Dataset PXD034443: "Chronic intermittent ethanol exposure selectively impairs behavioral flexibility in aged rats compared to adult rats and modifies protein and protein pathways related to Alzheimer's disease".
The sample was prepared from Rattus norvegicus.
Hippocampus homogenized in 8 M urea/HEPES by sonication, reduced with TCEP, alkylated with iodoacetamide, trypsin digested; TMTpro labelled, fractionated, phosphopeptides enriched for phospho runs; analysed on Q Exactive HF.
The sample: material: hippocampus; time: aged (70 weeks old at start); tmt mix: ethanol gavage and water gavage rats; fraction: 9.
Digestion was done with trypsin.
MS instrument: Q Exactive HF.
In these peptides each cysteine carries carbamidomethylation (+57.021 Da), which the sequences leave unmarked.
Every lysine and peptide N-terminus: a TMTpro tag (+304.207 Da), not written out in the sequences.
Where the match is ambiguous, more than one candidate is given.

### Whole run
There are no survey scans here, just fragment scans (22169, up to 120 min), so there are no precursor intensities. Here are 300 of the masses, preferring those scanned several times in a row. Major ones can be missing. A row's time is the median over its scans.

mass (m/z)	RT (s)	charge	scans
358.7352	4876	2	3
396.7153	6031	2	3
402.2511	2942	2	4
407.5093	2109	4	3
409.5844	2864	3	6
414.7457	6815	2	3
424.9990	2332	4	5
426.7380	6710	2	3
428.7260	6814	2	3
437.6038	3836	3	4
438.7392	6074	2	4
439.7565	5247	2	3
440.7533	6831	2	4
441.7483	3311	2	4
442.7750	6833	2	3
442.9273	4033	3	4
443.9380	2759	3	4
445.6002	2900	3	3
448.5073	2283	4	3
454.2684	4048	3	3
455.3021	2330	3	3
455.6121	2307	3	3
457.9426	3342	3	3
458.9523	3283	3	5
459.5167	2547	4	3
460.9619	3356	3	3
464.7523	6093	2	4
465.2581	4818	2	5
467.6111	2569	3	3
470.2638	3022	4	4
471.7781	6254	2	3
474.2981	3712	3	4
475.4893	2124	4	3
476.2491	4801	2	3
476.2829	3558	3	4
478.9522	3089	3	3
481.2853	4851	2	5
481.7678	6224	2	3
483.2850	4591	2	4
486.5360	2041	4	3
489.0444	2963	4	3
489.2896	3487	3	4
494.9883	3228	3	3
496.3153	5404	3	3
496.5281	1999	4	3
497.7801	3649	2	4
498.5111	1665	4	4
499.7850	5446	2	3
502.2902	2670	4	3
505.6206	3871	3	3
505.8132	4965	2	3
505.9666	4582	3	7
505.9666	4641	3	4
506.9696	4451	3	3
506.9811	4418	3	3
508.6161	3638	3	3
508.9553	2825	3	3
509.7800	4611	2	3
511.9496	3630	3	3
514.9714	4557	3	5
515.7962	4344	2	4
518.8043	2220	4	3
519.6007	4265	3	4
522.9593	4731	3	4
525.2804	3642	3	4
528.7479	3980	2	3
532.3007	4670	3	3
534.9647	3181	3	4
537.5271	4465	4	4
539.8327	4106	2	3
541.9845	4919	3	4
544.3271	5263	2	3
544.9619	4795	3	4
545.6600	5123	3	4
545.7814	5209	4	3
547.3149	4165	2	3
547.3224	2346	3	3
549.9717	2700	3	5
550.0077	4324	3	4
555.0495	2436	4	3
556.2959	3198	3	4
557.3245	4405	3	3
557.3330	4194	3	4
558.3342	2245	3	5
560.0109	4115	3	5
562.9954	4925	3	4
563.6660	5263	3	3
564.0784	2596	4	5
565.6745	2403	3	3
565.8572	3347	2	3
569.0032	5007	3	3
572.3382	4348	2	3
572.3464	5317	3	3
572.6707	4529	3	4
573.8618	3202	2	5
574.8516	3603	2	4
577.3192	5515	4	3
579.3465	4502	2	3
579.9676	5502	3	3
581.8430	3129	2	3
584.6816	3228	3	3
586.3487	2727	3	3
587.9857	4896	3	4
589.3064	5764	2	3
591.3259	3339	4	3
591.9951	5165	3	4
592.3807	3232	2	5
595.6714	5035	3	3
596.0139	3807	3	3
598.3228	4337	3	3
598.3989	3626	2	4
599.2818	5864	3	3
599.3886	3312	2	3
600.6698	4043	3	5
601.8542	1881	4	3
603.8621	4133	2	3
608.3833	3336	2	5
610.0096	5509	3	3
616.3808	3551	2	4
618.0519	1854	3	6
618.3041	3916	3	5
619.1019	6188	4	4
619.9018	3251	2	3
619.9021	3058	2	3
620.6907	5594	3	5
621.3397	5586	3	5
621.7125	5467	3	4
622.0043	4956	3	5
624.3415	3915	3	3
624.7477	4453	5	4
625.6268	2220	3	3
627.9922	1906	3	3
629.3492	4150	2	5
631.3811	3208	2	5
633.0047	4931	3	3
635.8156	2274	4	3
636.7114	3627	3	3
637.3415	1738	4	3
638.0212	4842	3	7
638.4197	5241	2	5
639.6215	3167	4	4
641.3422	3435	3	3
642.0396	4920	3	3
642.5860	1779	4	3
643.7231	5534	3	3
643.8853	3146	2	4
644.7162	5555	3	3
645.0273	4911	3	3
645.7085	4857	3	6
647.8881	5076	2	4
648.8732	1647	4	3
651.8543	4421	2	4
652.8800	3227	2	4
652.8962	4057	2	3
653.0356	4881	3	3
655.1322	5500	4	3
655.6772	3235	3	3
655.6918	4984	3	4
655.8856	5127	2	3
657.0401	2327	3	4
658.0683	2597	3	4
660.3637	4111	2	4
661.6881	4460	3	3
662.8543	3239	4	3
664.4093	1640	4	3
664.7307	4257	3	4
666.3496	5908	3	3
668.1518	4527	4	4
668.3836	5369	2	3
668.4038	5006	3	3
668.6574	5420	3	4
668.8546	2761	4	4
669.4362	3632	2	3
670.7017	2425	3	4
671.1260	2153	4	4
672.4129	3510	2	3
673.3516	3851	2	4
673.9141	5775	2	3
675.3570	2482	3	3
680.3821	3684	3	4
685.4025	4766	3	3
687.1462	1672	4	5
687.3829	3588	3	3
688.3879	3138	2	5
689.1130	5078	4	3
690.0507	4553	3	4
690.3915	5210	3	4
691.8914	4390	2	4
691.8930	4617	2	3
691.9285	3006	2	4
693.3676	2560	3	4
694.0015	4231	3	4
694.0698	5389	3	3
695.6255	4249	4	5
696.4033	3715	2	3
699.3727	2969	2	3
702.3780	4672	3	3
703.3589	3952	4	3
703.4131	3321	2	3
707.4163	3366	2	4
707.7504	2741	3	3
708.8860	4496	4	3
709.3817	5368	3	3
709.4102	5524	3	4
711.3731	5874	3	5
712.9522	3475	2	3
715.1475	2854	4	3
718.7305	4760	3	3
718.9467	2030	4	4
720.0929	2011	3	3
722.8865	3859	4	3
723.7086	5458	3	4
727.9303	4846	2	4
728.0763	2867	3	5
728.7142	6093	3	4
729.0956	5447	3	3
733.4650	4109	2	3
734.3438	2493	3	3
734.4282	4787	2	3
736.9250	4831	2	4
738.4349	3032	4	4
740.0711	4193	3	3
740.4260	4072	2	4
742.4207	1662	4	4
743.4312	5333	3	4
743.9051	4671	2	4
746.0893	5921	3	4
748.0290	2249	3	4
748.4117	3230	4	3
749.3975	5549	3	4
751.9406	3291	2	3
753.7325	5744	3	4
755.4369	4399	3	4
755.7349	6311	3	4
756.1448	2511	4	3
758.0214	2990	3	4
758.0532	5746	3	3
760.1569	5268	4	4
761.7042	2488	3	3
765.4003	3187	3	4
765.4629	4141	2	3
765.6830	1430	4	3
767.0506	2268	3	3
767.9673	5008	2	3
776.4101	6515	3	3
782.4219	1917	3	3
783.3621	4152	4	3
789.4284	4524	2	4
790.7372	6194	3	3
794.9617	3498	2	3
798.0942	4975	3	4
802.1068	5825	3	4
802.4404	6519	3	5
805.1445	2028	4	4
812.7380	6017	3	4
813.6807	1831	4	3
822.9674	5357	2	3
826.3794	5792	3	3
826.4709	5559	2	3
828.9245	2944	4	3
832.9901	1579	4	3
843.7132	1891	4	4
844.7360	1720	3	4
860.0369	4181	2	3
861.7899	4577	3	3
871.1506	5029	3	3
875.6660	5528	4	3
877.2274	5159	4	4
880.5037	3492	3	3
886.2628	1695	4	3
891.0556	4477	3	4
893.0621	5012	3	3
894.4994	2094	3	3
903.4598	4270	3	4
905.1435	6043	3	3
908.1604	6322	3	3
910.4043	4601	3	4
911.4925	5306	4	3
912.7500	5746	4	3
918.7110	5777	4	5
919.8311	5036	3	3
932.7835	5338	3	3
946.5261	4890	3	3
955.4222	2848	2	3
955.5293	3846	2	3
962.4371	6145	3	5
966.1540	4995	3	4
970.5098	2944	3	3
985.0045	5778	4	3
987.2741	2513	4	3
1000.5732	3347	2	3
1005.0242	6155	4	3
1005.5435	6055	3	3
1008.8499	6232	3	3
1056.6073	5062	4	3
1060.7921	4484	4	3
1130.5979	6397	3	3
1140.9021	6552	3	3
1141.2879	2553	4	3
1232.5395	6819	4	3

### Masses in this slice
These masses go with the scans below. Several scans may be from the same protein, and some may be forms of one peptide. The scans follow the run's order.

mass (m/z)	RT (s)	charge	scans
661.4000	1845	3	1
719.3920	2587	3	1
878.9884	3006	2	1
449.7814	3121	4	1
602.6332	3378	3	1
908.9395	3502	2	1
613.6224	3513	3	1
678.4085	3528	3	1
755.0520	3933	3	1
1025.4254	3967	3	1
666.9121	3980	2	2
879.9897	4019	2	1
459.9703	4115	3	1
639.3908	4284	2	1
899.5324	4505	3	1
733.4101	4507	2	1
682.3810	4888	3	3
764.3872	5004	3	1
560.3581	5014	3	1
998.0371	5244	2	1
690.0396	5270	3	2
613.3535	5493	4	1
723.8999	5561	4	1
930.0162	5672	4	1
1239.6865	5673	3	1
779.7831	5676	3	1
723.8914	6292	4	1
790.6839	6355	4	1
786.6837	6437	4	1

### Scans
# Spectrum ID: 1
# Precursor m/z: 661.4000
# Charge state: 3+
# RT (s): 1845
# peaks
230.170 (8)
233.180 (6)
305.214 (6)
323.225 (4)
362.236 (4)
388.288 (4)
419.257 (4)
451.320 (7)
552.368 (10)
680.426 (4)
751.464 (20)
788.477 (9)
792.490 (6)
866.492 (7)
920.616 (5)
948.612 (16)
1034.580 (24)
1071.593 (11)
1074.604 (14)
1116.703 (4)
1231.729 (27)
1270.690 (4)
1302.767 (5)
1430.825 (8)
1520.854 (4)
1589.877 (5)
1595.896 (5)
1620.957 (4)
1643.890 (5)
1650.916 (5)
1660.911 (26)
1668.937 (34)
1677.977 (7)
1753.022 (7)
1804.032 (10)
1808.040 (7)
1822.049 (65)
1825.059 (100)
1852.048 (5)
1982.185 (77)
Candidate: GGPKPADAQTK, 99%
Source protein: Tether containing UBX domain for GLUT4 (Aspscr1, A6HLH6)
Matched peaks: 305.21 [whole tag] | 362.24 [b1] | 419.26 [b2] | 451.32 [y1] | 552.37 [y2] | 680.43 [y3] | 751.46 [y4] | 866.49 [y5] | 920.62 [a4] | 948.61 [b4] | 1034.58 [y7] | 1116.70 [b6] | 1231.73 [b7] | 1302.77 [b8] | 1430.83 [b9] | 1620.96 [y10] | 1982.19 [parent]

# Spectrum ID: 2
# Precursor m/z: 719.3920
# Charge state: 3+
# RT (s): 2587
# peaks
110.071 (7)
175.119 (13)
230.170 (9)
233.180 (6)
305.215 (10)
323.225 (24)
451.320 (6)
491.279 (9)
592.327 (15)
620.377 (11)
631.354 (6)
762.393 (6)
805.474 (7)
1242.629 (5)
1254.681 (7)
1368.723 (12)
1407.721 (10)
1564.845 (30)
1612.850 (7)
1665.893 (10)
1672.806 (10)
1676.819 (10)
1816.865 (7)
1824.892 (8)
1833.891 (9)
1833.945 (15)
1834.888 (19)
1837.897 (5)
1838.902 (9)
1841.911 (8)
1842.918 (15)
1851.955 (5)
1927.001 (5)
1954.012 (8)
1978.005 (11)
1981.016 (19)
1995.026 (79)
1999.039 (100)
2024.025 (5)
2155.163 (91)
Candidate: no confident match

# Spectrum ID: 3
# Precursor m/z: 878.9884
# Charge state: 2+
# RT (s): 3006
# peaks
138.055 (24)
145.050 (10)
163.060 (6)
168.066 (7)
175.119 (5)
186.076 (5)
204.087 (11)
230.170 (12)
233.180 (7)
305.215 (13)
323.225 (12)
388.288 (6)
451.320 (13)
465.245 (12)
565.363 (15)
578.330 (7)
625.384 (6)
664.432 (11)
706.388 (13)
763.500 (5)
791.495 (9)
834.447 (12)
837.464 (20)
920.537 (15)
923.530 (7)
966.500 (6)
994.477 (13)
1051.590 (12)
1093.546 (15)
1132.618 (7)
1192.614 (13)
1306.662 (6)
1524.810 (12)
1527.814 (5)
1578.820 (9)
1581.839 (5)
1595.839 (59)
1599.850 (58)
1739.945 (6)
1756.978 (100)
Candidate: CLQGACVVNK, 99%
Source protein: Prolow-density lipoprotein receptor-related protein 1 (Lrp1, G3V928)
Matched peaks: 305.22 [whole tag] | 451.32 [y1] | 465.25 [b1] | 565.36 [y2] | 578.33 [b2] | 664.43 [y3] | 706.39 [b3] | 763.50 [y4] | 834.45 [b5] | 923.53 [y5] | 994.48 [b6] | 1051.59 [y7] | 1093.55 [b7] | 1192.61 [b8] | 1306.66 [b9] | 1756.98 [parent]

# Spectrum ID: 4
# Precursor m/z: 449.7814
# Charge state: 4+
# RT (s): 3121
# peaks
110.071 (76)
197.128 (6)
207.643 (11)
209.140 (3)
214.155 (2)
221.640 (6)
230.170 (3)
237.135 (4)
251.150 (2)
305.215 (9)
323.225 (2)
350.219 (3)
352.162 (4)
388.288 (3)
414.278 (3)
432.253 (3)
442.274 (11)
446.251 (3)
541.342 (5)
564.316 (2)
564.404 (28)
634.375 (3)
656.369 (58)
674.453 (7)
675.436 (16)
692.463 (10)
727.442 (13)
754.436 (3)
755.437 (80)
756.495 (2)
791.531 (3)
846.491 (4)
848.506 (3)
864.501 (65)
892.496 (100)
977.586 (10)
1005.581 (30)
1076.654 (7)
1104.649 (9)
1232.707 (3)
Candidate: HVDVHLVQLK, 99%
Source protein: A-kinase anchor protein 6 (Akap6, Q9WVC7)
Matched peaks: 110.07 [immonium H] | 209.14 [int(VH-CO)] | 221.64 [b1(2+)] | 237.14 [int(VH)] | 251.15 [int(HL)] | 305.22 [whole tag] | 350.22 [int(VHL)] | 352.16 [int(DVH)] | 414.28 [a1] | 442.27 [b1] | 541.34 [b2] | 564.40 [y2] | 656.37 [b3] | 674.45 [y3-H2O] | 675.44 [y3-NH3] | 692.46 [y3] | 727.44 [a4] | 755.44 [b4] | 791.53 [y4] | 864.50 [a5] | 892.50 [b5] | 977.59 [a6] | 1005.58 [b6] | 1076.65 [a7] | 1104.65 [b7] | 1232.71 [b8]

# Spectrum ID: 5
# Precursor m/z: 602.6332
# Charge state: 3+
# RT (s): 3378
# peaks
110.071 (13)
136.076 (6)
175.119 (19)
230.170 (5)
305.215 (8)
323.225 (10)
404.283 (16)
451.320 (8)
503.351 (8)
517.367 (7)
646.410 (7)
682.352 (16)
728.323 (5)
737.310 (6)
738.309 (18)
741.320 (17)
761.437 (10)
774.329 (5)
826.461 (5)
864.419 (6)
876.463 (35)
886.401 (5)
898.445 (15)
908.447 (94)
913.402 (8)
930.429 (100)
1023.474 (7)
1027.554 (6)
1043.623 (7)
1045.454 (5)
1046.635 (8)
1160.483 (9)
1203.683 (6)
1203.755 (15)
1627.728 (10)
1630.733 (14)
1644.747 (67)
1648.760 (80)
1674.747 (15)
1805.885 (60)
Candidate: VLEDDPEAAYTTR with a sodium ion in place of a proton (+21.982 Da) (unlocalised), 90%
Source protein: receptor protein-tyrosine kinase (Epha5, F1M7W0) (or a close relative)
Matched peaks: 136.08 [immonium Y] | 175.12 [y1] | 305.22 [whole tag] | 404.28 [b1] | 517.37 [b2] | 646.41 [b3] | 682.35 [y6] | 761.44 [b4] | 876.46 [b5] | 913.40 [y8-NH3] | 930.43 [y8] | 1045.45 [y9] | 1160.48 [y10] | 1805.89 [parent]

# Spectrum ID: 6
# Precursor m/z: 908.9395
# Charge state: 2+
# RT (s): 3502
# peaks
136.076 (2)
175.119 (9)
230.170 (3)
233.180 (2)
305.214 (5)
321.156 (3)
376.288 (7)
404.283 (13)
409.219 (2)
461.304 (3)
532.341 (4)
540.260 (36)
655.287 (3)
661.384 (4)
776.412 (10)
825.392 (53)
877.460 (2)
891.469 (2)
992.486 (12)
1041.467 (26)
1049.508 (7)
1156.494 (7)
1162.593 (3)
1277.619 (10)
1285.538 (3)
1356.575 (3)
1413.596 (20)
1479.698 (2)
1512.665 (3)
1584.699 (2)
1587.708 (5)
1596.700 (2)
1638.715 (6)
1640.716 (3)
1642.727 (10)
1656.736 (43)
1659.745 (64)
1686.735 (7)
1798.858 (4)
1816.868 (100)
Candidate: VGAEDTDGIDMAYR, 99%
Source protein: Alanine--tRNA ligase, cytoplasmic (Aars1, P50475)
Matched peaks: 136.08 [immonium Y] | 175.12 [y1] | 305.21 [whole tag] | 321.16 [y2-NH3] | 376.29 [a1] | 404.28 [b1] | 409.22 [y3] | 461.30 [b2] | 532.34 [b3] | 540.26 [y4] | 655.29 [y5] | 661.38 [b4] | 776.41 [b5] | 825.39 [y7] | 877.46 [b6] | 992.49 [b7] | 1041.47 [y9] | 1049.51 [b8] | 1156.49 [y10] | 1162.59 [b9] | 1277.62 [b10] | 1285.54 [y11] | 1356.58 [y12] | 1413.60 [y13] | 1479.70 [b12] | 1816.87 [parent]

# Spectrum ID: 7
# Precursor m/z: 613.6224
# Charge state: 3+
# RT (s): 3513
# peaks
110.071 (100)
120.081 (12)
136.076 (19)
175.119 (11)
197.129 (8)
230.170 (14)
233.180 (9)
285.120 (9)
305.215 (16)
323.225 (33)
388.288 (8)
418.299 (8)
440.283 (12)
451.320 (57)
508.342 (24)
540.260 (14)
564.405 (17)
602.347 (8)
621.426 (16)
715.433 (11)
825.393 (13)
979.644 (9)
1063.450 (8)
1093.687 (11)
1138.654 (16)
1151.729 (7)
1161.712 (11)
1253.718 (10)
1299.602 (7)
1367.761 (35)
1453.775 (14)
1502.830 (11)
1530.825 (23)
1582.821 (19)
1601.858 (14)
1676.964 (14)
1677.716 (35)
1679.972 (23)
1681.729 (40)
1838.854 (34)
Candidate: VGAEDTDGIDMAYR, carrying a sodium ion in place of a proton (+21.982 Da) at an undetermined site, 40%
Source protein: Alanine--tRNA ligase, cytoplasmic (Aars1, P50475), if the peptide is right
Matched peaks: 136.08 [immonium Y] | 175.12 [y1] | 305.22 [whole tag] | 540.26 [y4] | 825.39 [y7] | 1063.45 [y9] | 1299.60 [b10] | 1838.85 [parent]

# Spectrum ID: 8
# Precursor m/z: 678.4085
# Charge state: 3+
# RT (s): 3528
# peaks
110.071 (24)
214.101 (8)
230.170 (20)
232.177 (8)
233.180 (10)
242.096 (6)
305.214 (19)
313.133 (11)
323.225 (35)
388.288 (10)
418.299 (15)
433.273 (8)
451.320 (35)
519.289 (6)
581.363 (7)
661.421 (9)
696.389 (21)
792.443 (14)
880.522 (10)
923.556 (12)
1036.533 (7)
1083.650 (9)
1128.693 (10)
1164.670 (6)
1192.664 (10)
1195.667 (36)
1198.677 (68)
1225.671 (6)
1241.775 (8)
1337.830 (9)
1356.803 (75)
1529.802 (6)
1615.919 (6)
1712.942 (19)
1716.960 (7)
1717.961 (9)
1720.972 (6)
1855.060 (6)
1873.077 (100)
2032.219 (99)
Candidate: LYDKIDPEK, 99%
Source protein: NADH:ubiquinone oxidoreductase subunit AB1 (Ndufab1, A0ABK0LEF7)
Matched peaks: 305.21 [whole tag] | 418.30 [b1] | 451.32 [y1] | 581.36 [b2] | 661.42 [int(DKI)] | 696.39 [b3] | 792.44 [y4] | 1128.69 [b4] | 1241.78 [b5] | 1337.83 [y6] | 1356.80 [b6] | 1615.92 [y8]

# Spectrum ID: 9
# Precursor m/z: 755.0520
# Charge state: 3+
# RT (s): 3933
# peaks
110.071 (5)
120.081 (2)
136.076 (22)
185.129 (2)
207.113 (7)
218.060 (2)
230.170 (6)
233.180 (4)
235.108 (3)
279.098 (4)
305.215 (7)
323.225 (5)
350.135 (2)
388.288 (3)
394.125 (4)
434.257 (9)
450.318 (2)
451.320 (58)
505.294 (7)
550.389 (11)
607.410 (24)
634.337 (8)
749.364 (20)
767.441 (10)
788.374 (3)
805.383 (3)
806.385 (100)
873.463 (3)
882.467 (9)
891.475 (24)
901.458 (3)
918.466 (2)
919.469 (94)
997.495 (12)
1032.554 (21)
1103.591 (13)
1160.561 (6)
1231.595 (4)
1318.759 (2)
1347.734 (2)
Candidate: EAEDGIIAYDDCGVK, 99%
Source protein: Cold shock domain-containing protein E1 (Csde1, P18395)
Matched peaks: 136.08 [immonium Y] | 185.13 [int(IA)] | 207.11 [int(AY-CO)] | 218.06 [int(CG)] | 235.11 [int(AY)] | 279.10 [int(YD)] | 305.22 [whole tag] | 350.14 [int(AYD)] | 394.13 [int(YDD)] | 434.26 [b1] | 451.32 [y1] | 505.29 [b2] | 550.39 [y2] | 607.41 [y3] | 634.34 [b3] | 749.36 [b4] | 767.44 [y4] | 788.37 [b5-H2O] | 806.39 [b5] | 882.47 [y5] | 891.48 [a6] | 901.46 [b6-H2O] | 919.47 [b6] | 997.50 [y6] | 1032.55 [b7] | 1103.59 [b8] | 1160.56 [y7] | 1231.60 [y8]

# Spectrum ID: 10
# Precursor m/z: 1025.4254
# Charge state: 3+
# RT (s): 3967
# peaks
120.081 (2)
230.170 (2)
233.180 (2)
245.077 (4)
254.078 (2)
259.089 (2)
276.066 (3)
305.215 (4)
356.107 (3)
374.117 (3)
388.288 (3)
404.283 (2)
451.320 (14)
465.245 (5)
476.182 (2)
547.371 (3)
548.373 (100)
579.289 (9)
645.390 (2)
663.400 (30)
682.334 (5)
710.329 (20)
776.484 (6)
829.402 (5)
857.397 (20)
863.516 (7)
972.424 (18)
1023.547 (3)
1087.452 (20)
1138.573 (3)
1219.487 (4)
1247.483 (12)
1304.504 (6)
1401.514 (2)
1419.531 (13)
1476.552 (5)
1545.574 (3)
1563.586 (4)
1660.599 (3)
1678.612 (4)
Candidate: CNMFDDCGDGSDEEDCSIDPK, 99%
Source protein: Prolow-density lipoprotein receptor-related protein 1 (Lrp1, G3V928)
Matched peaks: 120.08 [immonium F] | 245.08 [int(DE)] | 276.07 [int(DC)] | 305.22 [whole tag] | 356.11 [int(DEE-H2O)] | 374.12 [int(DEE)] | 451.32 [y1] | 465.25 [b1] | 476.18 [int(DCSI)] | 548.37 [y2] | 579.29 [b2] | 645.39 [y3-H2O] | 663.40 [y3] | 682.33 [a3] | 710.33 [b3] | 776.48 [y4] | 829.40 [a4] | 857.40 [b4] | 863.52 [y5] | 972.42 [b5] | 1023.55 [y6] | 1087.45 [b6] | 1138.57 [y7] | 1219.49 [a7] | 1247.48 [b7] | 1304.50 [b8] | 1401.51 [b9-H2O] | 1419.53 [b9] | 1476.55 [b10] | 1545.57 [b11-H2O] | 1563.59 [b11] | 1660.60 [b12-H2O] | 1678.61 [b12]

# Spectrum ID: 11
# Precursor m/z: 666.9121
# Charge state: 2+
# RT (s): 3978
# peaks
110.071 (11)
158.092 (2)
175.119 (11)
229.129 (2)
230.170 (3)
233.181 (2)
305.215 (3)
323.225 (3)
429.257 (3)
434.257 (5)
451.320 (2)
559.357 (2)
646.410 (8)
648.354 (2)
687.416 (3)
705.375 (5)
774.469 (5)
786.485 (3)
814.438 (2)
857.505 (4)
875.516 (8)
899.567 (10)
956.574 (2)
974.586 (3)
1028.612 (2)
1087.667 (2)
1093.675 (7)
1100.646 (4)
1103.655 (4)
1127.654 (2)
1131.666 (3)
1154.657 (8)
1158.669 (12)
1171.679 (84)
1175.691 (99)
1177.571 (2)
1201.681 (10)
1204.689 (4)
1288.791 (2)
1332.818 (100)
Candidate: ELVQTVLAR, 99%
Source protein: AP complex subunit sigma (Ap1s2, A0A8I5ZVG9)
Matched peaks: 158.09 [y1-NH3] | 175.12 [y1] | 229.13 [y2-NH3] | 305.22 [whole tag] | 434.26 [b1] | 559.36 [y5] | 646.41 [b3] | 687.42 [y6] | 774.47 [b4] | 786.49 [y7] | 857.51 [b5-H2O] | 875.52 [b5] | 899.57 [y8] | 956.57 [b6-H2O] | 974.59 [b6] | 1087.67 [b7] | 1332.82 [parent]

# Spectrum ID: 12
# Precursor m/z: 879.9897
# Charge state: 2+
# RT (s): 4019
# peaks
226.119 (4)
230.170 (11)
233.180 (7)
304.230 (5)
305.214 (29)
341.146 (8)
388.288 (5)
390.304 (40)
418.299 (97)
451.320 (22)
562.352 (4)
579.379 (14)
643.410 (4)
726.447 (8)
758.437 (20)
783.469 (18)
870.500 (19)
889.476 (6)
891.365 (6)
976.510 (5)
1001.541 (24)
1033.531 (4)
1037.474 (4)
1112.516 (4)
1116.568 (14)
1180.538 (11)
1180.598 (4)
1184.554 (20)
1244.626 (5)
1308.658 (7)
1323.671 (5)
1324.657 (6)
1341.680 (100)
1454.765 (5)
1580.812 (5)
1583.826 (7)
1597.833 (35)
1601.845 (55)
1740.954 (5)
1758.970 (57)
Candidate: LPQDMSGFQK, 99%
Source protein: Complement component receptor 1-like protein (Cr1l, Q63135)
Matched peaks: 226.12 [int(PQ)] | 305.21 [whole tag] | 341.15 [int(PQD)] | 390.30 [a1] | 418.30 [b1] | 451.32 [y1] | 562.35 [y2-NH3] | 579.38 [y2] | 643.41 [b3] | 726.45 [y3] | 758.44 [b4] | 783.47 [y4] | 870.50 [y5] | 889.48 [b5] | 976.51 [b6] | 1001.54 [y6] | 1033.53 [b7] | 1116.57 [y7] | 1180.60 [b8] | 1244.63 [y8] | 1308.66 [b9] | 1323.67 [y9-H2O] | 1324.66 [y9-NH3] | 1341.68 [y9] | 1758.97 [parent]

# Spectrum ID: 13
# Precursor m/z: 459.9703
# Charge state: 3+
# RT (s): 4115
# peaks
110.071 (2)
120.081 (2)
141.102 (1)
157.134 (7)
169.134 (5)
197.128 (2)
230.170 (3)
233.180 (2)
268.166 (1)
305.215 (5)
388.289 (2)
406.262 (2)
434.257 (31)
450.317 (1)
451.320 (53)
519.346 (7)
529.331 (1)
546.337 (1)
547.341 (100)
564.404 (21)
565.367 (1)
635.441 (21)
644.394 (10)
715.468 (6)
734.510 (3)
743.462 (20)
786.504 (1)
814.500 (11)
Candidate: ELPVAIK, 85% / EIPVAIK, 10%
Mass alone cannot separate the I and L versions.
Source protein: receptor protein-tyrosine kinase (Epha5, F1M7W0)
Matched peaks for the leading candidate: 169.13 [int(PV-CO)] | 197.13 [int(PV)] | 268.17 [int(PVA)] | 305.22 [whole tag] | 406.26 [a1] | 434.26 [b1] | 451.32 [y1] | 519.35 [a2] | 529.33 [b2-H2O] | 547.34 [b2] | 564.40 [y2] | 635.44 [y3] | 644.39 [b3] | 715.47 [a4] | 734.51 [y4] | 743.46 [b4] | 786.50 [a5] | 814.50 [b5]

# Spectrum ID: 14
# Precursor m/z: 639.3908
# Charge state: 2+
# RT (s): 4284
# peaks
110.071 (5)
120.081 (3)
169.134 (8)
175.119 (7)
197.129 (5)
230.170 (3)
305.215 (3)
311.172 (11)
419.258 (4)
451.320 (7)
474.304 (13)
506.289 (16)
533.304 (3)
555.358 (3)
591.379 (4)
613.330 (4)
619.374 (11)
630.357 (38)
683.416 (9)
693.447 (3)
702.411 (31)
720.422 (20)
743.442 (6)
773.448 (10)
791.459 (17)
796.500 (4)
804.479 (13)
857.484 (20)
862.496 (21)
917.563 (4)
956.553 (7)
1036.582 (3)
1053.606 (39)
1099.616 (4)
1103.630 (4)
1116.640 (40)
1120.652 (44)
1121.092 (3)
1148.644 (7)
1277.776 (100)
Candidate: GITLDLVSR, 65%
Source protein: Prolow-density lipoprotein receptor-related protein 1 (Lrp1, G3V928), if the peptide is right
Matched peaks: 175.12 [y1] | 305.22 [whole tag] | 474.30 [y4] | 702.41 [y6] | 804.48 [b5] | 917.56 [b6] | 1277.78 [parent]

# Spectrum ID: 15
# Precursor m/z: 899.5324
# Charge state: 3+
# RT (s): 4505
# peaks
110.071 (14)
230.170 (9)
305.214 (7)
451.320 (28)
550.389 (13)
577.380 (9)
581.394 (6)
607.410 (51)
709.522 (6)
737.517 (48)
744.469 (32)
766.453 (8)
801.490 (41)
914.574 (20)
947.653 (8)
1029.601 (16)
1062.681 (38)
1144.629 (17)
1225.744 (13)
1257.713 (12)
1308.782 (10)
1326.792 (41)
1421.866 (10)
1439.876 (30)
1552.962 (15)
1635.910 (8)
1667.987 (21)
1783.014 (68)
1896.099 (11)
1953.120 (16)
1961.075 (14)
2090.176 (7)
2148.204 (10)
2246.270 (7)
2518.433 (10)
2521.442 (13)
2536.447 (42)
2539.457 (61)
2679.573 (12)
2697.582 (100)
Candidate: KPIDYTILDDIGHGVK, 99%
Source protein: Thyroid hormone responsive protein (Abi2, O35823)
Matched peaks: 110.07 [immonium H] | 305.21 [whole tag] | 451.32 [y1] | 550.39 [y2] | 607.41 [y3] | 709.52 [a1] | 737.52 [b1] | 744.47 [y4] | 801.49 [y5] | 914.57 [y6] | 947.65 [b3] | 1029.60 [y7] | 1062.68 [b4] | 1144.63 [y8] | 1225.74 [b5] | 1257.71 [y9] | 1308.78 [b6-H2O] | 1326.79 [b6] | 1421.87 [b7-H2O] | 1439.88 [b7] | 1552.96 [b8] | 1667.99 [b9] | 1783.01 [b10] | 1896.10 [b11] | 1953.12 [b12] | 2090.18 [b13] | 2246.27 [b15]

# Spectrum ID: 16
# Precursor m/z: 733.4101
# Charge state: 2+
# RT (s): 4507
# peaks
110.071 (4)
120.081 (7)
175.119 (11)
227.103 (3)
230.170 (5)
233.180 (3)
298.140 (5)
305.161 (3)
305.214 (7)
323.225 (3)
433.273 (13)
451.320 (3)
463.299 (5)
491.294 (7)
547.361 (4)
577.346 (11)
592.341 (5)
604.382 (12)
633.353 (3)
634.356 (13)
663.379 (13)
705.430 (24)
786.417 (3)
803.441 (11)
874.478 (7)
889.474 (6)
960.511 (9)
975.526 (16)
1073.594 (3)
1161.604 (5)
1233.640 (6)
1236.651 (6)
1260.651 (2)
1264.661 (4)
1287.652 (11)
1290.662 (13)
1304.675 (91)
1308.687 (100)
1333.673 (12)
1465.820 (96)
Candidate: WTAPEAIAFR, 99%
Source protein: receptor protein-tyrosine kinase (Epha5, F1M7W0) (or a close relative)
Matched peaks: 120.08 [immonium F] | 175.12 [y1] | 298.14 [int(APE)] | 305.16 [y2-NH3] | 305.21 [whole tag] | 463.30 [a1] | 491.29 [b1] | 577.35 [y5] | 592.34 [b2] | 663.38 [b3] | 786.42 [y7-NH3] | 803.44 [y7] | 874.48 [y8] | 889.47 [b5] | 960.51 [b6] | 975.53 [y9] | 1073.59 [b7] | 1465.82 [parent]

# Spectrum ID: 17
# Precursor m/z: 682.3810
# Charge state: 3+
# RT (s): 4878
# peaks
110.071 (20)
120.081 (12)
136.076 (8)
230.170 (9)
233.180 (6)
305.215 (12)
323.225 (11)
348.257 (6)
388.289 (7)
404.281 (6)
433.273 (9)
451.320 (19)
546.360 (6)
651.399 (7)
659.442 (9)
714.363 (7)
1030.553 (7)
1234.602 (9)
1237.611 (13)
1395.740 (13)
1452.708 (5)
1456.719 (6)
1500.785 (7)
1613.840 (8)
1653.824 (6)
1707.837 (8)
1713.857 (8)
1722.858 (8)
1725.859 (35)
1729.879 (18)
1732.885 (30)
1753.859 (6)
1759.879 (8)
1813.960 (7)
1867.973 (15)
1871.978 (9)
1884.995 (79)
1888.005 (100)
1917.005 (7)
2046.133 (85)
Candidate: QIWQNLGLDEAK with a sodium ion in place of a proton (+21.982 Da) (unlocalised), 35%
Source protein: Alanine--tRNA ligase, cytoplasmic (Aars1, P50475), if the peptide is right
Matched peaks: 305.22 [whole tag] | 433.27 [b1] | 451.32 [y1] | 546.36 [b2] | 651.40 [y3]

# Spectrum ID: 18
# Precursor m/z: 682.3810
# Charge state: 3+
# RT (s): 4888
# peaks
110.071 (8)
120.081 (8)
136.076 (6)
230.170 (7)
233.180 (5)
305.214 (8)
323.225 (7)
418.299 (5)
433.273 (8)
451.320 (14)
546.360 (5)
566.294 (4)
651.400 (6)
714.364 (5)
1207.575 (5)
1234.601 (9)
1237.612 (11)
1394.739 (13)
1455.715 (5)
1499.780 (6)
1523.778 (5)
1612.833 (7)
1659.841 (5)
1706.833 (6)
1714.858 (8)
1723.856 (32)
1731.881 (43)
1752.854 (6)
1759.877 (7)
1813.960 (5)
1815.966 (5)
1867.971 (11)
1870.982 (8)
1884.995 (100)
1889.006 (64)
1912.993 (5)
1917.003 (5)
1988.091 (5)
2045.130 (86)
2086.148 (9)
Candidate: QIWQNLGLDEAK, carrying a sodium ion in place of a proton (+21.982 Da) at an undetermined site, 40%
Source protein: Alanine--tRNA ligase, cytoplasmic (Aars1, P50475), if the peptide is right
Matched peaks: 305.21 [whole tag] | 433.27 [b1] | 451.32 [y1] | 546.36 [b2] | 651.40 [y3] | 1394.74 [b9] | 1499.78 [y10] | 1523.78 [b10] | 2045.13 [parent]

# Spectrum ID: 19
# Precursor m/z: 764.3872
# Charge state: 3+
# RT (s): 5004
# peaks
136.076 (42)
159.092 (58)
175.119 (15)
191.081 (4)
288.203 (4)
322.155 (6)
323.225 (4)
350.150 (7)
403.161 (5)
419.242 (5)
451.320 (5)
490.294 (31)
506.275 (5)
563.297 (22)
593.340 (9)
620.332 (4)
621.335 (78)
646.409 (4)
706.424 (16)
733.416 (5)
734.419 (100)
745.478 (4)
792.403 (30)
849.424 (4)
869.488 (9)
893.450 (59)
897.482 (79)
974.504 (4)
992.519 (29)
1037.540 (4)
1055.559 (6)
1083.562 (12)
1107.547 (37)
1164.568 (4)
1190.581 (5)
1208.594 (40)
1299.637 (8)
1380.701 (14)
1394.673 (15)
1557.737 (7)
Candidate: GQMIYWTDVTTQGSMIR, 99%
Source protein: Prolow-density lipoprotein receptor-related protein 1 (Lrp1, G3V928)
Matched peaks: 136.08 [immonium Y] | 159.09 [immonium W] | 175.12 [y1] | 288.20 [y2] | 322.16 [int(YW-CO)] | 350.15 [int(YW)] | 403.16 [int(WTD)] | 419.24 [y3] | 490.29 [b2] | 506.28 [y4] | 563.30 [y5] | 593.34 [a3] | 621.34 [b3] | 706.42 [a4] | 734.42 [b4] | 792.40 [y7] | 869.49 [a5] | 893.45 [y8] | 897.48 [b5] | 974.50 [y9-H2O] | 992.52 [y9] | 1083.56 [b6] | 1107.55 [y10] | 1190.58 [y11-H2O] | 1208.59 [y11] | 1299.64 [b8] | 1380.70 [b9-H2O] | 1394.67 [y12] | 1557.74 [y13]

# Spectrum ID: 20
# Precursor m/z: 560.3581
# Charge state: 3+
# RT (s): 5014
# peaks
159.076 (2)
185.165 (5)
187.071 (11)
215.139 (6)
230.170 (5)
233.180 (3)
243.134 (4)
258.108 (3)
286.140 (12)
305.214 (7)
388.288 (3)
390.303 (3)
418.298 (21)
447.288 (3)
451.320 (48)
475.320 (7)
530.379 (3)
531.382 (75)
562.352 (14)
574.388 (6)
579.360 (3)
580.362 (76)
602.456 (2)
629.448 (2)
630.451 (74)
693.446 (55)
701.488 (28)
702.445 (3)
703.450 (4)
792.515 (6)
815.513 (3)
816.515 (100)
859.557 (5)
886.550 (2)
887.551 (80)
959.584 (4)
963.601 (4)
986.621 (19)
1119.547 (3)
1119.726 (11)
Candidate: LLVADAVIEK, 99%
Source protein: tryptophan--tRNA ligase (Wars2, F1M8H2)
Matched peaks: 159.08 [int(AD-CO)] | 187.07 [int(AD)] | 215.14 [int(IE-CO)] | 243.13 [int(IE)] | 258.11 [int(ADA)] | 286.14 [int(VAD)] | 305.21 [whole tag] | 390.30 [a1] | 418.30 [b1] | 451.32 [y1] | 531.38 [b2] | 562.35 [y2-H2O] | 580.36 [y2] | 602.46 [a3] | 630.45 [b3] | 693.45 [y3] | 701.49 [b4] | 792.52 [y4] | 816.52 [b5] | 859.56 [a6] | 887.55 [b6] | 986.62 [b7]

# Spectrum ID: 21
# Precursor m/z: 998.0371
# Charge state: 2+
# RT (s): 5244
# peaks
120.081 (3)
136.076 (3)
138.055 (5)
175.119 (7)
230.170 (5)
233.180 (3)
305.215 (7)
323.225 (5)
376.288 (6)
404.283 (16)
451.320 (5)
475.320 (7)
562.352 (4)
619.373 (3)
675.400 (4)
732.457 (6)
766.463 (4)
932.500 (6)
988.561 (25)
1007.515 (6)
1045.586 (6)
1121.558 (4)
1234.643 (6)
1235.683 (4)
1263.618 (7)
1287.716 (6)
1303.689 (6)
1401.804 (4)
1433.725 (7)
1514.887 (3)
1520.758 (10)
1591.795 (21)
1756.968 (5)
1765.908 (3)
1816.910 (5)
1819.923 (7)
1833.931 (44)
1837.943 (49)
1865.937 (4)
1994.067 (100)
Candidate: VASGICDNLLTCVIR, 99%
Source protein: Phosphopantothenoylcysteine decarboxylase (Ppcdc, A0A8I6A6H7)
Matched peaks: 175.12 [y1] | 305.22 [whole tag] | 376.29 [a1] | 404.28 [b1] | 475.32 [b2] | 562.35 [b3] | 619.37 [b4] | 732.46 [b5] | 988.56 [y8] | 1007.52 [b7] | 1121.56 [b8] | 1234.64 [b9] | 1263.62 [y10] | 1433.73 [y12] | 1520.76 [y13] | 1591.80 [y14]

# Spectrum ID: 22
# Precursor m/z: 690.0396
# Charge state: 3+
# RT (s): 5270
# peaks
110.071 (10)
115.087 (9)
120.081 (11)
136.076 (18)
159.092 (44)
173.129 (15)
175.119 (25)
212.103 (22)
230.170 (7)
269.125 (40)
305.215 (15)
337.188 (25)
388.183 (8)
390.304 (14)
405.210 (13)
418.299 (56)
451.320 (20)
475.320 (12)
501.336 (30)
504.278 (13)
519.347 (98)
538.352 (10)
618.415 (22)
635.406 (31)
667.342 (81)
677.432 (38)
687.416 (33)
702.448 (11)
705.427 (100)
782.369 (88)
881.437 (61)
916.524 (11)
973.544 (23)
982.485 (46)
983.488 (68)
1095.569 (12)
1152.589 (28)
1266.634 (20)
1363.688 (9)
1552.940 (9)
Candidate: ITWPNGLTVDYVTER, 99%
Source protein: Prolow-density lipoprotein receptor-related protein 1 (Lrp1, G3V928)
Matched peaks: 136.08 [immonium Y] | 159.09 [immonium W] | 175.12 [y1] | 212.10 [int(PN)] | 269.13 [int(PNG)] | 305.22 [whole tag] | 388.18 [y3-NH3] | 390.30 [a1] | 405.21 [y3] | 418.30 [b1] | 501.34 [b2-H2O] | 504.28 [y4] | 519.35 [b2] | 667.34 [y5] | 677.43 [a3] | 687.42 [b3-H2O] | 705.43 [b3] | 782.37 [y6] | 881.44 [y7] | 916.52 [b5] | 973.54 [b6] | 982.49 [y8] | 1095.57 [y9] | 1152.59 [y10] | 1266.63 [y11] | 1363.69 [y12]

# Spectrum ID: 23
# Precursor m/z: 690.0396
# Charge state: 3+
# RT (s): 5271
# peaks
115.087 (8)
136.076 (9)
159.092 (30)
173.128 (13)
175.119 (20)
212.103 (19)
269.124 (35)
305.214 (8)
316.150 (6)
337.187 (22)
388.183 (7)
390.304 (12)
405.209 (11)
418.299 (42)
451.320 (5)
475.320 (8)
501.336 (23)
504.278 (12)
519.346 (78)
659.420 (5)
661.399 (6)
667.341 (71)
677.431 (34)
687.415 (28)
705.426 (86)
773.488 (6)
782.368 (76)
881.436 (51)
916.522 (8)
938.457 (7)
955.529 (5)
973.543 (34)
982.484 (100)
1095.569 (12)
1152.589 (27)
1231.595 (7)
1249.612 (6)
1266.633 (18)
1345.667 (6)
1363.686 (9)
Same precursor as scan 22 and at about the same time. The peaks in common include that scan's y5, y6, y7, y8, y9, y10, y11 and y12.
Candidate: ITWPNGLTVDYVTER, 99%
Source protein: Prolow-density lipoprotein receptor-related protein 1 (Lrp1, G3V928)
Matched peaks: 136.08 [immonium Y] | 159.09 [immonium W] | 175.12 [y1] | 212.10 [int(PN)] | 269.12 [int(PNG)] | 305.21 [whole tag] | 316.15 [int(TVD)] | 388.18 [y3-NH3] | 390.30 [a1] | 405.21 [y3] | 418.30 [b1] | 501.34 [b2-H2O] | 504.28 [y4] | 519.35 [b2] | 667.34 [y5] | 677.43 [a3] | 687.42 [b3-H2O] | 705.43 [b3] | 782.37 [y6] | 881.44 [y7] | 916.52 [b5] | 955.53 [b6-H2O] | 973.54 [b6] | 982.48 [y8] | 1095.57 [y9] | 1152.59 [y10] | 1249.61 [y11-NH3] | 1266.63 [y11] | 1345.67 [y12-H2O] | 1363.69 [y12]

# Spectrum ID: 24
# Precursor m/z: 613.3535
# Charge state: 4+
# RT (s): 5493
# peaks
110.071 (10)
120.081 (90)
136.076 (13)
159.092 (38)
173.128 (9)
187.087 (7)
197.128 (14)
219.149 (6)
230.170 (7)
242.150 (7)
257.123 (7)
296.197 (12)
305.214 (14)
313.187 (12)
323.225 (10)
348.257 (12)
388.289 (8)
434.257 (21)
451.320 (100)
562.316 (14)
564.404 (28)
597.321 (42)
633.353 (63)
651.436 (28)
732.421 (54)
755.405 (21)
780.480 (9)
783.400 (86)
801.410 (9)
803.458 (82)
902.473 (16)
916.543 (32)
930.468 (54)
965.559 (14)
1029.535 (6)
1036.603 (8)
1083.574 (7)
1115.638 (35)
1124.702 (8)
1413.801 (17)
Candidate: EQAVAIQALWAGGAESLK, 99%
Source protein: Ephrin type-B receptor 6 (Ephb6, P0C0K7)
Matched peaks: 159.09 [immonium W] | 242.15 [int(IQ)] | 257.12 [int(AGGA)] | 305.21 [whole tag] | 313.19 [int(AIQ)] | 434.26 [b1] | 451.32 [y1] | 562.32 [b2] | 564.40 [y2] | 633.35 [b3] | 651.44 [y3] | 732.42 [b4] | 780.48 [y4] | 803.46 [b5] | 916.54 [b6] | 965.56 [y7] | 1036.60 [y8] | 1115.64 [b8]

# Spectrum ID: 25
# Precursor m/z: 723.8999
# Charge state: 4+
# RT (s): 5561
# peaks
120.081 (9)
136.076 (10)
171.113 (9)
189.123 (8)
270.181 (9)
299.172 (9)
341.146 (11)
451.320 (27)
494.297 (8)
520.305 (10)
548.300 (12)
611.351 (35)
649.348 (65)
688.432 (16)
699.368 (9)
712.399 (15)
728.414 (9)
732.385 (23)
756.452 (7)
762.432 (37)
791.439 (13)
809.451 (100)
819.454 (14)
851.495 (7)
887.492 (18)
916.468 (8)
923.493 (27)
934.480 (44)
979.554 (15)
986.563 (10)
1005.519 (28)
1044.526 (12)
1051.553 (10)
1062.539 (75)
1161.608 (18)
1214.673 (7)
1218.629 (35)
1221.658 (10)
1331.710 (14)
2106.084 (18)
Candidate: TNELGDAGVGLVLQGLQNPTCK, 99%
Source protein: Ribonuclease inhibitor (Rnh1, P29315)
Matched peaks: 171.11 [int(LG)] | 270.18 [int(VGL)] | 299.17 [int(LQG)] | 451.32 [y1] | 520.31 [b2] | 611.35 [y2] | 649.35 [b3] | 712.40 [y3] | 762.43 [b4] | 791.44 [y4-H2O] | 809.45 [y4] | 819.45 [b5] | 916.47 [b6-H2O] | 923.49 [y5] | 934.48 [b6] | 1005.52 [b7] | 1044.53 [b8-H2O] | 1051.55 [y6] | 1062.54 [b8] | 1161.61 [b9] | 1218.63 [b10] | 1221.66 [y8] | 1331.71 [b11]

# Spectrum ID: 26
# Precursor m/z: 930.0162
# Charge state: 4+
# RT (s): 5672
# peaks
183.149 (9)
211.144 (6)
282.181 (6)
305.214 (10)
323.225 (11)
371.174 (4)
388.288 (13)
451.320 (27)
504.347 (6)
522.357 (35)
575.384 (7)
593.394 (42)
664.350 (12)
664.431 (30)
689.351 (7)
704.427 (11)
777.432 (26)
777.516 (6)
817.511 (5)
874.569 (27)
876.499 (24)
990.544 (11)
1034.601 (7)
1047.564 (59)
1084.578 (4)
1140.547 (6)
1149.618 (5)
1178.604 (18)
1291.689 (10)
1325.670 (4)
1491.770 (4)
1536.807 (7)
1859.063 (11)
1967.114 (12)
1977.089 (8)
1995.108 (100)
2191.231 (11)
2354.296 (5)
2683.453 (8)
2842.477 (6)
Candidate: TEEIVNGMIEAAKPVYTLDCPLAAAK, 99%
Source protein: Alanine--tRNA ligase, cytoplasmic (Aars1, P50475)
Matched peaks: 183.15 [int(PL-CO)] | 211.14 [int(PL)] | 282.18 [int(PLA)] | 305.21 [whole tag] | 371.17 [int(CPL)] | 451.32 [y1] | 504.35 [y2-H2O] | 522.36 [y2] | 575.38 [y3-H2O] | 593.39 [y3] | 664.35 [b3] | 664.43 [y4] | 689.35 [int(PVYTLD)] | 704.43 [int(EAAK)] | 777.43 [b4] | 777.52 [y5] | 874.57 [y6] | 876.50 [b5] | 990.54 [b6] | 1034.60 [y7] | 1047.56 [b7] | 1149.62 [y8] | 1178.60 [b8] | 1291.69 [b9] | 1491.77 [b11] | 1967.11 [a13] | 1977.09 [b13-H2O] | 1995.11 [b13] | 2191.23 [b15] | 2354.30 [b16] | 2683.45 [b19]

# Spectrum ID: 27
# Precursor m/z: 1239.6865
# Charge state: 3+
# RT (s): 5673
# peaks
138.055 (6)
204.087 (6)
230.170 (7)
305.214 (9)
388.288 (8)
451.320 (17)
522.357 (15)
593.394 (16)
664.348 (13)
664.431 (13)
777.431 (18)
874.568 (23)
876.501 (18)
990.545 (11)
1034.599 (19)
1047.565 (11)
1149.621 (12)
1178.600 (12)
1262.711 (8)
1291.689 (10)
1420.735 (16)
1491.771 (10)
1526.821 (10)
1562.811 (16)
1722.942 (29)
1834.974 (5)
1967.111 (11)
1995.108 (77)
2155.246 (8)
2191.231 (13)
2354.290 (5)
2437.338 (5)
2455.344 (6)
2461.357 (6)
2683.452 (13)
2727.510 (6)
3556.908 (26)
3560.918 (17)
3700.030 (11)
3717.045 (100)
The same neutral mass as scan 26, in a different charge state and at about the same time. Shared peaks include scan 26's b19, y1, y2, y3, y4, y6, y7 and y8.
Candidate: TEEIVNGMIEAAKPVYTLDCPLAAAK, 99%
Source protein: Alanine--tRNA ligase, cytoplasmic (Aars1, P50475)
Matched peaks: 305.21 [whole tag] | 451.32 [y1] | 522.36 [y2] | 593.39 [y3] | 664.35 [b3] | 664.43 [y4] | 777.43 [b4] | 874.57 [y6] | 876.50 [b5] | 990.55 [b6] | 1034.60 [y7] | 1047.57 [b7] | 1149.62 [y8] | 1178.60 [b8] | 1262.71 [y9] | 1291.69 [b9] | 1420.74 [b10] | 1491.77 [b11] | 1526.82 [y11] | 1562.81 [b12] | 1722.94 [y13] | 1967.11 [a13] | 1995.11 [b13] | 2155.25 [y14] | 2191.23 [b15] | 2354.29 [b16] | 2437.34 [b17-H2O] | 2455.34 [b17] | 2683.45 [b19] | 2727.51 [y20] | 3717.05 [parent]

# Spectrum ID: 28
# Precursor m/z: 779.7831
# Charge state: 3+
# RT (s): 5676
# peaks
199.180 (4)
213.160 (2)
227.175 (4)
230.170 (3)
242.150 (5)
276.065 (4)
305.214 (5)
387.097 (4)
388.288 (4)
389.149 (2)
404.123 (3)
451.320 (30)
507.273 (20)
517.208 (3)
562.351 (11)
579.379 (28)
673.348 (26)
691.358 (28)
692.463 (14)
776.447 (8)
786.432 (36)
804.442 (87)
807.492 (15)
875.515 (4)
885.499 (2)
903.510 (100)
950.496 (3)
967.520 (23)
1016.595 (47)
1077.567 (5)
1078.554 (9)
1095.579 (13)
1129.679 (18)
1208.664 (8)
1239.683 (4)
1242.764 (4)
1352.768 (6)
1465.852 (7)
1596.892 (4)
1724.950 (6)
Candidate: SDPSIVLLLQCDIQK, 99%
Source protein: Visinin-like protein 1 (Vsnl1, P62762)
Matched peaks: 199.18 [int(LL-CO)] | 213.16 [int(IV)] | 227.18 [int(LL)] | 242.15 [int(LQ)] | 276.07 [int(CD)] | 305.21 [whole tag] | 389.15 [int(CDI)] | 404.12 [int(QCD)] | 451.32 [y1] | 507.27 [b2] | 517.21 [int(LQCD)] | 562.35 [y2-NH3] | 579.38 [y2] | 673.35 [b4-H2O] | 691.36 [b4] | 692.46 [y3] | 776.45 [a5] | 786.43 [b5-H2O] | 804.44 [b5] | 807.49 [y4] | 875.52 [a6] | 885.50 [b6-H2O] | 903.51 [b6] | 950.50 [y5-NH3] | 967.52 [y5] | 1016.60 [b7] | 1077.57 [y6-H2O] | 1078.55 [y6-NH3] | 1095.58 [y6] | 1129.68 [b8] | 1208.66 [y7] | 1242.76 [b9]

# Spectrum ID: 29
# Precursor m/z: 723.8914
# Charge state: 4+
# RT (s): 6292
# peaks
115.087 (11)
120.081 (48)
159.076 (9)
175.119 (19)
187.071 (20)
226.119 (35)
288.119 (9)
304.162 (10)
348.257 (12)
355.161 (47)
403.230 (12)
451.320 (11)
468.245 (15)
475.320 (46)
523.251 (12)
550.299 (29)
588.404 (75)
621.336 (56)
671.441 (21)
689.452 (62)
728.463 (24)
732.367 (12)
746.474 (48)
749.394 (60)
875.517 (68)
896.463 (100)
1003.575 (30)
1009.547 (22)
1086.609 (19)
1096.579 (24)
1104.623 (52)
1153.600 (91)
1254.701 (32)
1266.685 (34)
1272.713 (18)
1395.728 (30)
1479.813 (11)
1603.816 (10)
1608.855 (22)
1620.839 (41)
Candidate: GLLTGEQTPAPQELGSLFQAFVER, 99%
Source protein: Secernin-2 (Scrn2, Q6AYR8)
Matched peaks: 120.08 [immonium F] | 159.08 [int(TG)] | 175.12 [y1] | 187.07 [int(GE)] | 226.12 [int(PQ)] | 288.12 [int(TGE)] | 304.16 [y2] | 355.16 [int(PQE)] | 403.23 [y3] | 468.25 [int(PQEL)] | 475.32 [b2] | 523.25 [int(PAPQE)] | 550.30 [y4] | 588.40 [b3] | 621.34 [y5] | 671.44 [b4-H2O] | 689.45 [b4] | 728.46 [b5-H2O] | 732.37 [y6-NH3] | 746.47 [b5] | 749.39 [y6] | 875.52 [b6] | 896.46 [y7] | 1003.58 [b7] | 1009.55 [y8] | 1086.61 [b8-H2O] | 1096.58 [y9] | 1104.62 [b8] | 1153.60 [y10] | 1254.70 [b10-H2O] | 1266.69 [y11] | 1272.71 [b10] | 1395.73 [y12] | 1479.81 [b12-H2O] | 1603.82 [y14-NH3] | 1608.86 [b13-H2O] | 1620.84 [y14]

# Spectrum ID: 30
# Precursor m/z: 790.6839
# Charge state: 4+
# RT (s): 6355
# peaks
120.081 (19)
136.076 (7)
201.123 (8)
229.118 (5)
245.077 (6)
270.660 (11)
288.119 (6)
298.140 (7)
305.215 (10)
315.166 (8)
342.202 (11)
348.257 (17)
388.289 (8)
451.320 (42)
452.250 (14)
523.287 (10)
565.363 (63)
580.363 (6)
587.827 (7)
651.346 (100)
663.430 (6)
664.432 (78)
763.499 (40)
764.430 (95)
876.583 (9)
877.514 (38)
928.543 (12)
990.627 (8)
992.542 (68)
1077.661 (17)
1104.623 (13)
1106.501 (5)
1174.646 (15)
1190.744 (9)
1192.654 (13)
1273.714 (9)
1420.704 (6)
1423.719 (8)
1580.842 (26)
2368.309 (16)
Candidate: M(ox)AQLLDLSVDESEAFLSNLVVNK, 99%
Source protein: 26S proteasome non-ATPase regulatory subunit 12 (Psmd12, Q5XIC6)
Matched peaks: 120.08 [immonium F] | 201.12 [int(LS)] | 229.12 [int(LD)] | 245.08 [int(DE)] | 288.12 [int(SEA)] | 305.22 [whole tag] | 315.17 [int(LSN)] | 342.20 [int(LLD)] | 451.32 [y1] | 452.25 [b1] | 523.29 [b2] | 565.36 [y2] | 651.35 [b3] | 664.43 [y3] | 763.50 [y4] | 764.43 [b4] | 876.58 [y5] | 877.51 [b5] | 928.54 [b6-CH4SO] | 990.63 [y6] | 992.54 [b6] | 1077.66 [y7] | 1174.65 [b8-H2O] | 1190.74 [y8] | 1192.65 [b8] | 1273.71 [b9-H2O]

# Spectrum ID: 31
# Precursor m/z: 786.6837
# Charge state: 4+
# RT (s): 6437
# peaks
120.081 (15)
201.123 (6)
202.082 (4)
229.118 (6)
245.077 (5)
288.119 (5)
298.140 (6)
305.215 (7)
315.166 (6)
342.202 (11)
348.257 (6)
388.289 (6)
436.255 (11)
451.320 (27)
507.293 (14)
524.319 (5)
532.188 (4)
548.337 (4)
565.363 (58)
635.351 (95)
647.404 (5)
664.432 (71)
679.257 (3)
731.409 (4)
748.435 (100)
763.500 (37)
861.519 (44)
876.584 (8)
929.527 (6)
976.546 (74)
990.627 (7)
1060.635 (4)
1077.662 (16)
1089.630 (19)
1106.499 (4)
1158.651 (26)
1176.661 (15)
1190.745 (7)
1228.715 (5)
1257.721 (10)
Against scan 30, the neutral mass is about 16.00 Da lighter. The peaks in common include scan 30's y1, y2, y3, y4, y5, y6, y7 and y8. Shifted by that mass: scan 30's b1 to 436.26, b2 to 507.29, b3 to 635.35, b4 to 748.44, b5 to 861.52.
Candidate: MAQLLDLSVDESEAFLSNLVVNK, 99%
Source protein: 26S proteasome non-ATPase regulatory subunit 12 (Psmd12, Q5XIC6)
Matched peaks: 120.08 [immonium F] | 201.12 [int(LS)] | 202.08 [int(SN)] | 229.12 [int(LD)] | 245.08 [int(DE)] | 288.12 [int(SEA)] | 305.22 [whole tag] | 315.17 [int(LSN)] | 342.20 [int(LLD)] | 436.26 [b1] | 451.32 [y1] | 507.29 [b2] | 548.34 [y2-NH3] | 565.36 [y2] | 635.35 [b3] | 647.40 [y3-NH3] | 664.43 [y3] | 731.41 [b4-NH3] | 748.44 [b4] | 763.50 [y4] | 861.52 [b5] | 876.58 [y5] | 976.55 [b6] | 990.63 [y6] | 1060.64 [y7-NH3] | 1077.66 [y7] | 1089.63 [b7] | 1158.65 [b8-H2O] | 1176.66 [b8] | 1190.75 [y8] | 1257.72 [b9-H2O]

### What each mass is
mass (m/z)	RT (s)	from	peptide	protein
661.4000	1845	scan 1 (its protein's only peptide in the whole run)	GGPKPADAQTK	Aspscr1 (rests on one peptide)
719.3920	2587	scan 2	unknown	-
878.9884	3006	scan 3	CLQGACVVNK	Lrp1
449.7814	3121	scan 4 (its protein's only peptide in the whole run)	HVDVHLVQLK	Akap6 (rests on one peptide)
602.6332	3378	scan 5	VLEDDPEAAYTTR with a sodium ion in place of a proton (+21.982 Da); the site is not settled	Epha5 (or a close relative)
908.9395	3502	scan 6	VGAEDTDGIDMAYR	Aars1
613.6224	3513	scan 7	VGAEDTDGIDMAYR + a sodium ion in place of a proton (+21.982 Da) (site open) (only a guess)	Aars1, if the peptide is right
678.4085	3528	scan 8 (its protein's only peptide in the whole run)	LYDKIDPEK	Ndufab1 (rests on one peptide)
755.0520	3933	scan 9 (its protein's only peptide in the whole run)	EAEDGIIAYDDCGVK	Csde1 (rests on one peptide)
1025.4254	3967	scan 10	CNMFDDCGDGSDEEDCSIDPK	Lrp1
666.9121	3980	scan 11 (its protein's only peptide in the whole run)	ELVQTVLAR	Ap1s2 (rests on one peptide)
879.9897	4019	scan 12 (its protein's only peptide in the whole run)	LPQDMSGFQK	Cr1l (rests on one peptide)
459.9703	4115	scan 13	ELPVAIK	Epha5
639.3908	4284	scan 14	GITLDLVSR (uncertain)	Lrp1, if the peptide is right
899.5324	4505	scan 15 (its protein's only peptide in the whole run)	KPIDYTILDDIGHGVK	Abi2 (rests on one peptide)
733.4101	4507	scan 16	WTAPEAIAFR	Epha5 (or a close relative)
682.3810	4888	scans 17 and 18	QIWQNLGLDEAK with a sodium ion in place of a proton (+21.982 Da); the site is not settled (only a guess)	Aars1, if the peptide is right
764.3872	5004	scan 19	GQMIYWTDVTTQGSMIR	Lrp1
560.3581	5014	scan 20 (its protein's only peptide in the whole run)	LLVADAVIEK	Wars2 (rests on one peptide)
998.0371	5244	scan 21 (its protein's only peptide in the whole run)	VASGICDNLLTCVIR	Ppcdc (rests on one peptide)
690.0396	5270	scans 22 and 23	ITWPNGLTVDYVTER	Lrp1
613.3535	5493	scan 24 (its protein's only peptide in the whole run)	EQAVAIQALWAGGAESLK	Ephb6 (rests on one peptide)
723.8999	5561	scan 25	TNELGDAGVGLVLQGLQNPTCK	Rnh1
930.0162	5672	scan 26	TEEIVNGMIEAAKPVYTLDCPLAAAK	Aars1
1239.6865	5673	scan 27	TEEIVNGMIEAAKPVYTLDCPLAAAK	Aars1
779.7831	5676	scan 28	SDPSIVLLLQCDIQK	Vsnl1
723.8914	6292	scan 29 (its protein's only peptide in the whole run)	GLLTGEQTPAPQELGSLFQAFVER	Scrn2 (rests on one peptide)
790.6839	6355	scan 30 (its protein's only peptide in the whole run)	M(ox)AQLLDLSVDESEAFLSNLVVNK	Psmd12 (rests on one peptide)
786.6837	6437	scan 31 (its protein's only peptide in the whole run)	MAQLLDLSVDESEAFLSNLVVNK	Psmd12 (rests on one peptide)

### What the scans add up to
- Scans 3, 10, 19, 22 and 23: 4 peptides of Prolow-density lipoprotein receptor-related protein 1 (Lrp1, G3V928). These scans cover residues 3069-3085, 3189-3203, 3762-3782 and 4348-4357 of its 4545 residues. Scan 14 may belong here too.
- Scans 5, 13 and 16: 3 peptides of receptor protein-tyrosine kinase (Epha5, F1M7W0). These scans cover residues 704-710, 827-839 and 847-856 of its 1040 residues. 2 of the peptides could also come from a close relative.
- Scans 6, 26 and 27: 2 peptides of Alanine--tRNA ligase, cytoplasmic (Aars1, P50475). These scans cover residues 283-296 and 652-677 of its 968 residues. Scans 7, 17 and 18 may belong here too.